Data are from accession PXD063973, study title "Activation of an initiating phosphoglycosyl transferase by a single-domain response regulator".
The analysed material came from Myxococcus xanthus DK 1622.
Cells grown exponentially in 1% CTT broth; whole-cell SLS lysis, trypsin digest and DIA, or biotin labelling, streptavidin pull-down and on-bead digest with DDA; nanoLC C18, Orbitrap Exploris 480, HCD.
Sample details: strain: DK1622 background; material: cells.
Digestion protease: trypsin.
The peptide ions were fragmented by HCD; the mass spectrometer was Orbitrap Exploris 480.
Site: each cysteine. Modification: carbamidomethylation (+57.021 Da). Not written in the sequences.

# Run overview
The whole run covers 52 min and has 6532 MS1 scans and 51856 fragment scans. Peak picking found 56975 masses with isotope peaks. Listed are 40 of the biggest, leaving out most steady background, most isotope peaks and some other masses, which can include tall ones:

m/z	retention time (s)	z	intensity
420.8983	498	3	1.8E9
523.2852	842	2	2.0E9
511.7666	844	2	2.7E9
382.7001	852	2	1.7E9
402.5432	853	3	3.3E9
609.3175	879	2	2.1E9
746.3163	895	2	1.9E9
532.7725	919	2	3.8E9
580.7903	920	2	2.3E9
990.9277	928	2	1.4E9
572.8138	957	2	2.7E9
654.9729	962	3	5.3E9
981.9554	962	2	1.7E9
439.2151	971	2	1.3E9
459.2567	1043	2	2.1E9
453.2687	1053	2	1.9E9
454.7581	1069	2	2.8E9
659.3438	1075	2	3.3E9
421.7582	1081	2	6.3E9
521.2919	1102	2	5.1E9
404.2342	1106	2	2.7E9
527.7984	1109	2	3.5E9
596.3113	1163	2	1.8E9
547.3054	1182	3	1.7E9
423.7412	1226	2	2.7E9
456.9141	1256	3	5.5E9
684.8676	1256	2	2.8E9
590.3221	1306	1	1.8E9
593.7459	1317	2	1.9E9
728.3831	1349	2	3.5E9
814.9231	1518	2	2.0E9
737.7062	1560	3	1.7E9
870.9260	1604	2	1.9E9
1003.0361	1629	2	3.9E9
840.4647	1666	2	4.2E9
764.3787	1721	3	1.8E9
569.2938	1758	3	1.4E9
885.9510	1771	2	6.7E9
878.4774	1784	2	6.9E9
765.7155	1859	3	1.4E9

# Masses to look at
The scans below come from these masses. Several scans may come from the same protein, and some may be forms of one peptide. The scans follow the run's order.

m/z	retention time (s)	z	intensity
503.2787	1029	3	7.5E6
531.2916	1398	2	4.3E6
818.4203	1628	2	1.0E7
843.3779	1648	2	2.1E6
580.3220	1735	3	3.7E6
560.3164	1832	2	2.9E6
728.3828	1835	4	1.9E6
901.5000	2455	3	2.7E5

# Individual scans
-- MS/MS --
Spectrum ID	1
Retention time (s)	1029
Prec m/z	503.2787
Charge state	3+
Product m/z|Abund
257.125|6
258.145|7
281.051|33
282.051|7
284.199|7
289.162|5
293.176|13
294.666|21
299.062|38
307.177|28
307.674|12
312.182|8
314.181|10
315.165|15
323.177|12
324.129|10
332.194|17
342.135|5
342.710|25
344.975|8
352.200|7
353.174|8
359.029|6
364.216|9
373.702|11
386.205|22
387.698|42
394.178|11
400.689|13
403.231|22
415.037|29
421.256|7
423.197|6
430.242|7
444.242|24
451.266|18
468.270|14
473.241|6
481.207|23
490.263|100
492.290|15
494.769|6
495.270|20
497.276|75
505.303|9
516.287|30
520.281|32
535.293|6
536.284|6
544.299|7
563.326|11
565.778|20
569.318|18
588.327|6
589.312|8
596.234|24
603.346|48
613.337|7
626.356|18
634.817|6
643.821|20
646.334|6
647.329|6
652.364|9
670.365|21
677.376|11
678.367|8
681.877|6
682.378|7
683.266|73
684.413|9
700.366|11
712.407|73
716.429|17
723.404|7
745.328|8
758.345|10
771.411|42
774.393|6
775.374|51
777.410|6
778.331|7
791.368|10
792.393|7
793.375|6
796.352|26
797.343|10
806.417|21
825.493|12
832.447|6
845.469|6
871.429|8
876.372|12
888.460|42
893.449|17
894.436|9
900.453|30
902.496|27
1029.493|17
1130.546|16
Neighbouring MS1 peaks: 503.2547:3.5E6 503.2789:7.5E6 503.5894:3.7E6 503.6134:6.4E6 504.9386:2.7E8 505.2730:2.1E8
Best candidate: QQLVHGELLSAQGK
ID confidence: secure, 99%
Could also be: none found
Annotated peaks: 257.125 = b2, 293.176 = y6-H2O²⁺, 294.666 = b5-H2O²⁺, 314.181 = y3-H2O, 315.165 = y3-NH3, 323.177 = b6-H2O²⁺, 324.129 = int. HGE, 332.194 = y3, 352.200 = b3-H2O, 386.205 = y4-NH3, 387.698 = b7-H2O²⁺, 403.231 = y4, 423.197 = int. VHGE, 444.242 = b8-H2O²⁺, 451.266 = b4-H2O, 473.241 = y5-NH3, 490.263 = y5, 497.276 = precursor-H2O³⁺, 520.281 = y10²⁺, 544.299 = b10-H2O²⁺, 588.327 = b5-H2O, 589.312 = b5-NH3, 603.346 = y6, 626.356 = y12²⁺, 646.334 = b6-NH3, 681.877 = y13-NH3²⁺, 682.378 = y13-NH3²⁺ 13C, 716.429 = y7, 774.393 = b7-H2O, 775.374 = b7-NH3, 792.393 = b7, 845.469 = y8, 888.460 = b8-NH3, 902.496 = y9

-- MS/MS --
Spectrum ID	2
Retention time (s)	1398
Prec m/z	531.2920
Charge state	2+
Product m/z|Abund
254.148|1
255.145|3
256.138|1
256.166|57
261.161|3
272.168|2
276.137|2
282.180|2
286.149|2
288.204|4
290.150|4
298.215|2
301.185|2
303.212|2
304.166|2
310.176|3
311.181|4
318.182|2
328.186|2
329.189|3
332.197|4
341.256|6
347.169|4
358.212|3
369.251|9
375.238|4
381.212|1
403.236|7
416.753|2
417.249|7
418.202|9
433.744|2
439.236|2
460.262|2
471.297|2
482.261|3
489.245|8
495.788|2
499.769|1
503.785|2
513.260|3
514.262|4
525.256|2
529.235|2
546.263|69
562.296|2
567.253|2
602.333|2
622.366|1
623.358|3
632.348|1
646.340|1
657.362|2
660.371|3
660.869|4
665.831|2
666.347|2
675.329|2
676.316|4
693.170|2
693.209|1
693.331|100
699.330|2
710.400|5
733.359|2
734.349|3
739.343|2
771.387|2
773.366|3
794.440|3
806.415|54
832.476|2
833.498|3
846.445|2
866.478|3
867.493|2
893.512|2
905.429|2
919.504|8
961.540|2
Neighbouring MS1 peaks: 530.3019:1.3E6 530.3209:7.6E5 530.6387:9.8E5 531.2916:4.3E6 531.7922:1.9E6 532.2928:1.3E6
Best candidate: AAILFGAGDAR
ID confidence: secure, 99%
Could also be: none found
Annotated peaks: 256.166 = b3, 261.161 = int. LF, 276.137 = int. FGA, 298.215 = int. AIL, 318.182 = int. LFG, 341.256 = a4, 347.169 = y7²⁺, 369.251 = b4, 418.202 = y4, 460.262 = y9²⁺, 489.245 = y5, 529.235 = y6-NH3, 546.263 = y6, 675.329 = y7-H2O, 676.316 = y7-NH3, 693.331 = y7, 806.415 = y8, 919.504 = y9

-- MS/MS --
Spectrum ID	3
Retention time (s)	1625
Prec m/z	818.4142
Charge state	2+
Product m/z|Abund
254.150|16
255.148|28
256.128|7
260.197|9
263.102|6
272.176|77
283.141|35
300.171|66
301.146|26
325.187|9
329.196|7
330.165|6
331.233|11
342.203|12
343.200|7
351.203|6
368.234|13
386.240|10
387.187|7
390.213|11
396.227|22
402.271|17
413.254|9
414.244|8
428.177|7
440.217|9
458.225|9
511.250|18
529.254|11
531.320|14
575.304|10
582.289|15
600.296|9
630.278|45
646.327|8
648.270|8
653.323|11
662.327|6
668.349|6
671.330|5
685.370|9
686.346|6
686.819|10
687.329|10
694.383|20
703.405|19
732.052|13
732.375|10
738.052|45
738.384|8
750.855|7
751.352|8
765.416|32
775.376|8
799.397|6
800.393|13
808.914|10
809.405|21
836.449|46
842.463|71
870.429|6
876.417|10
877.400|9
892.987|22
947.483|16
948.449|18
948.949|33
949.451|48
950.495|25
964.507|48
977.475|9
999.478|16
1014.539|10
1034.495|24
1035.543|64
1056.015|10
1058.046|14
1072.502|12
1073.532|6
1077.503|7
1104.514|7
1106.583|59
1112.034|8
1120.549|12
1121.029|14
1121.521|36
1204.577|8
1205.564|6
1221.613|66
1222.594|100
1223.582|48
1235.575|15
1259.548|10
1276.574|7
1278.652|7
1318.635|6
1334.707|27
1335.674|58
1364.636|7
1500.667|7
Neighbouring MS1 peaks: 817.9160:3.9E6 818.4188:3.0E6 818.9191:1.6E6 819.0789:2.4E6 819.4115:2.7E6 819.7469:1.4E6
Best candidate: AAGTLDAAQAAYEAALK via the M+1 peak
ID confidence: probable, 90%
Could also be: none found
Annotated peaks: 260.197 = y2, 283.141 = b4-H2O, 301.146 = b4, 330.165 = int. TLD, 331.233 = y3, 387.187 = int. GTLD, 396.227 = b5-H2O, 402.271 = y4, 511.250 = b6-H2O, 529.254 = b6, 531.320 = y5, 582.289 = b7-H2O, 600.296 = b7, 653.323 = b8-H2O, 671.330 = b8, 694.383 = y6, 738.384 = y15-NH3²⁺, 765.416 = y7, 799.397 = b9, 808.914 = precursor-H2O²⁺, 809.405 = precursor-NH3²⁺, 836.449 = y8, 870.429 = b10, 947.483 = y9-NH3, 964.507 = y9, 1035.543 = y10, 1104.514 = b12, 1106.583 = y11, 1204.577 = y12-NH3, 1221.613 = y12, 1334.707 = y13

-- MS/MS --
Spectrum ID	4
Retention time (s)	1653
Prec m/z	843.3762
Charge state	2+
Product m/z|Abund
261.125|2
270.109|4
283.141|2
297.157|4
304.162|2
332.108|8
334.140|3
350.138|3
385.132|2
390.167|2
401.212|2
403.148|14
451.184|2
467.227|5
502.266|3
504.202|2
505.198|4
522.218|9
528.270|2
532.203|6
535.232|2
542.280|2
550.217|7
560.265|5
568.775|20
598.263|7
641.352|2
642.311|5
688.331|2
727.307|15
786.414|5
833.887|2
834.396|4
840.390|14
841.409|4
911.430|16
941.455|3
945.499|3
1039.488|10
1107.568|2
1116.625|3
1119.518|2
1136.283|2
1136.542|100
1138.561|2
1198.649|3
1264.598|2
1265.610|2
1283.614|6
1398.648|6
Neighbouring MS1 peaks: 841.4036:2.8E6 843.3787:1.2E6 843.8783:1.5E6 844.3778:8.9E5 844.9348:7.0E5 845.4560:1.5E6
Best candidate: ASEDFPQAIEMYER
ID confidence: secure, 99%
Could also be: none found
Annotated peaks: 270.109 = b3-H2O, 297.157 = int. PQA, 304.162 = y2, 332.108 = int. SED, 385.132 = b4-H2O, 403.148 = b4, 467.227 = y3, 522.218 = a5, 532.203 = b5-H2O, 550.217 = b5, 560.265 = y9-NH3²⁺, 568.775 = y9²⁺, 598.263 = y4, 642.311 = y10²⁺, 727.307 = y5, 840.390 = y6, 911.430 = y7, 941.455 = b9-H2O, 1039.488 = y8, 1119.518 = y9-NH3, 1136.542 = y9, 1265.610 = y10-H2O, 1283.614 = y10, 1398.648 = y11

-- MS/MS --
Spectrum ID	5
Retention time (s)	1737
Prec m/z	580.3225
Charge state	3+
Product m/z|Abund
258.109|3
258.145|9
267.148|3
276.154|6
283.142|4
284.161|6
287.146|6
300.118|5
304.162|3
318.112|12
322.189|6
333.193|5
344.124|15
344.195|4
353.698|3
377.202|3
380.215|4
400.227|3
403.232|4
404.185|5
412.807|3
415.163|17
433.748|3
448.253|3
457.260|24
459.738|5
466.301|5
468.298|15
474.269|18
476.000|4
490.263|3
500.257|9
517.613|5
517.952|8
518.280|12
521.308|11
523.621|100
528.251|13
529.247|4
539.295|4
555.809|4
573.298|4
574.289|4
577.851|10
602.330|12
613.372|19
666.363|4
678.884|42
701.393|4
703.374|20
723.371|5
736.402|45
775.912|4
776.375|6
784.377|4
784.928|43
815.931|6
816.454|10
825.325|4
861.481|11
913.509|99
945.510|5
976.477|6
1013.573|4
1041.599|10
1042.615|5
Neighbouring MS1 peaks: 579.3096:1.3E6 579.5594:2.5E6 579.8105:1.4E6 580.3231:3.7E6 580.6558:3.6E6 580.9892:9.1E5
Best candidate: GLPDMALKPLTQAVER
ID confidence: secure, 99%
Could also be: none found
Annotated peaks: 304.162 = y2, 318.112 = int. DMA, 403.232 = y3, 415.163 = int. PDMA, 448.253 = y8-H2O²⁺, 457.260 = y8²⁺, 474.269 = y4, 521.308 = y9²⁺, 523.621 = y14³⁺, 528.251 = int. PDMAL, 577.851 = y10²⁺, 602.330 = y5, 613.372 = y11²⁺, 678.884 = y12²⁺, 703.374 = y6, 736.402 = y13²⁺, 784.928 = y14²⁺, 816.454 = y7, 913.509 = y8, 1041.599 = y9

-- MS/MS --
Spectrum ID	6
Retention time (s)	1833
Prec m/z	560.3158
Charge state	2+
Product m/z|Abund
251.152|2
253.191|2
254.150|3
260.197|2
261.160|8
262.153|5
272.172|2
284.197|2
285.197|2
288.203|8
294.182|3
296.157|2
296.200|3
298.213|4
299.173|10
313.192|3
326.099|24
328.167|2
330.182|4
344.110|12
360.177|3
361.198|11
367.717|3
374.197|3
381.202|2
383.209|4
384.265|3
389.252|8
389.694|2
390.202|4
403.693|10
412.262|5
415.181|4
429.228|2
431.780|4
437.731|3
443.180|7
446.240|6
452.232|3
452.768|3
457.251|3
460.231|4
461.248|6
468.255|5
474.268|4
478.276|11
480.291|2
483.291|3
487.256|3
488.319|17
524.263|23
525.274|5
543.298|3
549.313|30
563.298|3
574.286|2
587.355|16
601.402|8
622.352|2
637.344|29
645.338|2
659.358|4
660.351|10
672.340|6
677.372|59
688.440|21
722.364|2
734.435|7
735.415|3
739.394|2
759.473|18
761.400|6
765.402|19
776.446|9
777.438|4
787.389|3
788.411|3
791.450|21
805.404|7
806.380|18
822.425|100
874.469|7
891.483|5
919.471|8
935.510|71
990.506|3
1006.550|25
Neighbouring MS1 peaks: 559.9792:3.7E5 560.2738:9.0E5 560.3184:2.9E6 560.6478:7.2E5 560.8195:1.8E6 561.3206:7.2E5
Best candidate: LALGQLYWR
ID confidence: probable, 90%
Could also be: none found
Annotated peaks: 298.213 = b3, 299.173 = int. LGQ, 361.198 = y2, 383.209 = y5²⁺, 468.255 = y7²⁺, 483.291 = b5, 524.263 = y3, 637.344 = y4, 765.402 = y5, 805.404 = y6-NH3, 822.425 = y6, 935.510 = y7, 1006.550 = y8
Probably co-isolated: SPGAHLNELASLVTIR (3+, m/z 559.98): 288.203 = y2, 389.252 = y3, 488.319 = y4, 601.402 = y5, 688.440 = y6, 759.473 = y7, 806.380 = b8, 990.506 = b10

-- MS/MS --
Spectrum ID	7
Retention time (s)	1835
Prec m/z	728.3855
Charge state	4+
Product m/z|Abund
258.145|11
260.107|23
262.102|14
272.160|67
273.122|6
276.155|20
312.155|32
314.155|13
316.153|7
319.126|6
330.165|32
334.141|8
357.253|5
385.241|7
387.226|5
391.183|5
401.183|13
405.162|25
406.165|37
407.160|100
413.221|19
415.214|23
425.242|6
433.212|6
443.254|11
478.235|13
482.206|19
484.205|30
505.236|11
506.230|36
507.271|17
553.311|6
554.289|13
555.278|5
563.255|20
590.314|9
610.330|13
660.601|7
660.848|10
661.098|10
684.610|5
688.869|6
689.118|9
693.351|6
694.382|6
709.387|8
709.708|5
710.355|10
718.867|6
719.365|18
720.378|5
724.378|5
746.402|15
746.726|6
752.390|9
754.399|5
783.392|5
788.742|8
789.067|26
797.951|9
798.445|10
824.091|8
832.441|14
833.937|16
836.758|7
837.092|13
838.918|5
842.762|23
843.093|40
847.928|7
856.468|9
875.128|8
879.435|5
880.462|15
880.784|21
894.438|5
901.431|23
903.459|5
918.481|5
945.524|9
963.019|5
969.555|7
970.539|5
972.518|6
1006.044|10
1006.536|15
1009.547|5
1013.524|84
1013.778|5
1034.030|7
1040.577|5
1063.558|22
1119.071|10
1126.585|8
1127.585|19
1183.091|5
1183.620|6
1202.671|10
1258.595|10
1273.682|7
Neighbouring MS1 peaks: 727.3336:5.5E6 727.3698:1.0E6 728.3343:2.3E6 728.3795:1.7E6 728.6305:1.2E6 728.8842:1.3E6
Best candidate: SALLGSQQDSTEVHALAGSLLLEAKDEK
ID confidence: probable, 90%
Could also be: none found
Annotated peaks: 258.145 = y2-H2O, 272.160 = b3, 273.122 = int. GSQ, 276.155 = y2, 312.155 = int. TEV-H2O, 330.165 = int. TEV, 357.253 = a4, 385.241 = b4, 391.183 = y3, 425.242 = y12³⁺, 590.314 = y5, 688.869 = y26⁴⁺, 689.118 = y26⁴⁺ 13C, 719.365 = y6, 797.951 = y15²⁺, 798.445 = y15²⁺ 13C, 832.441 = y7, 842.762 = y24³⁺, 843.093 = y24³⁺ 13C, 880.462 = y25³⁺, 945.524 = y8, 1006.044 = y19²⁺, 1063.558 = y20²⁺, 1119.071 = y21-NH3²⁺, 1127.585 = y21²⁺, 1183.091 = y22-NH3²⁺, 1202.671 = y11, 1273.682 = y12

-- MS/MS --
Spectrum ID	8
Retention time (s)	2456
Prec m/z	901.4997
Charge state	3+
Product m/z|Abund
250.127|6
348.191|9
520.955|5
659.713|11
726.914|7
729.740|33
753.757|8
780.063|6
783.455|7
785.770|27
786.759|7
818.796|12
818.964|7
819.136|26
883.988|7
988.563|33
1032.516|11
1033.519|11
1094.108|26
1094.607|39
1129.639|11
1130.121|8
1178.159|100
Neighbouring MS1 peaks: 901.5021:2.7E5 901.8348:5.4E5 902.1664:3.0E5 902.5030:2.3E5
Best candidate: TFVPAPNPLEALSIPVLDRPDALTR
ID confidence: probable, 90%
Could also be: none found
Annotated peaks: 348.191 = b3, 726.914 = y13²⁺, 783.455 = y14²⁺, 785.770 = y22³⁺, 818.796 = y23³⁺, 818.964 = y15²⁺, 819.136 = y23³⁺ 13C, 988.563 = y18²⁺, 1094.108 = y20²⁺, 1094.607 = y20²⁺ 13C, 1129.639 = y21²⁺, 1178.159 = y22²⁺

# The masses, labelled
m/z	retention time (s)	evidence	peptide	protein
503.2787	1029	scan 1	QQLVHGELLSAQGK	TPR domain protein (Q1DAY7)
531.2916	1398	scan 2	AAILFGAGDAR	TPR domain protein (Q1DAY7)
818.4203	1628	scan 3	AAGTLDAAQAAYEAALK via the M+1 peak	TPR domain protein (Q1DAY7)
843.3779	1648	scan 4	ASEDFPQAIEMYER	TPR domain protein (Q1DAY7)
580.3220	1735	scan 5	GLPDMALKPLTQAVER	TPR domain protein (Q1DAY7)
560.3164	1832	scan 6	LALGQLYWR	TPR domain protein (Q1DAY7)
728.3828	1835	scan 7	SALLGSQQDSTEVHALAGSLLLEAKDEK	TPR domain protein (Q1DAY7)
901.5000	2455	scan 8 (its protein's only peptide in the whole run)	TFVPAPNPLEALSIPVLDRPDALTR	Lipoprotein (Q1D7R7) (rests on one peptide)

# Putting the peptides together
- Scans 1, 2, 3, 4, 5, 6 and 7: 7 peptides of TPR domain protein (MXAN_1948, Q1DAY7). These scans cover residues 784-811, 840-853, 903-916, 946-962, 1070-1078, 1113-1128 and 1208-1218 of its 1426 residues.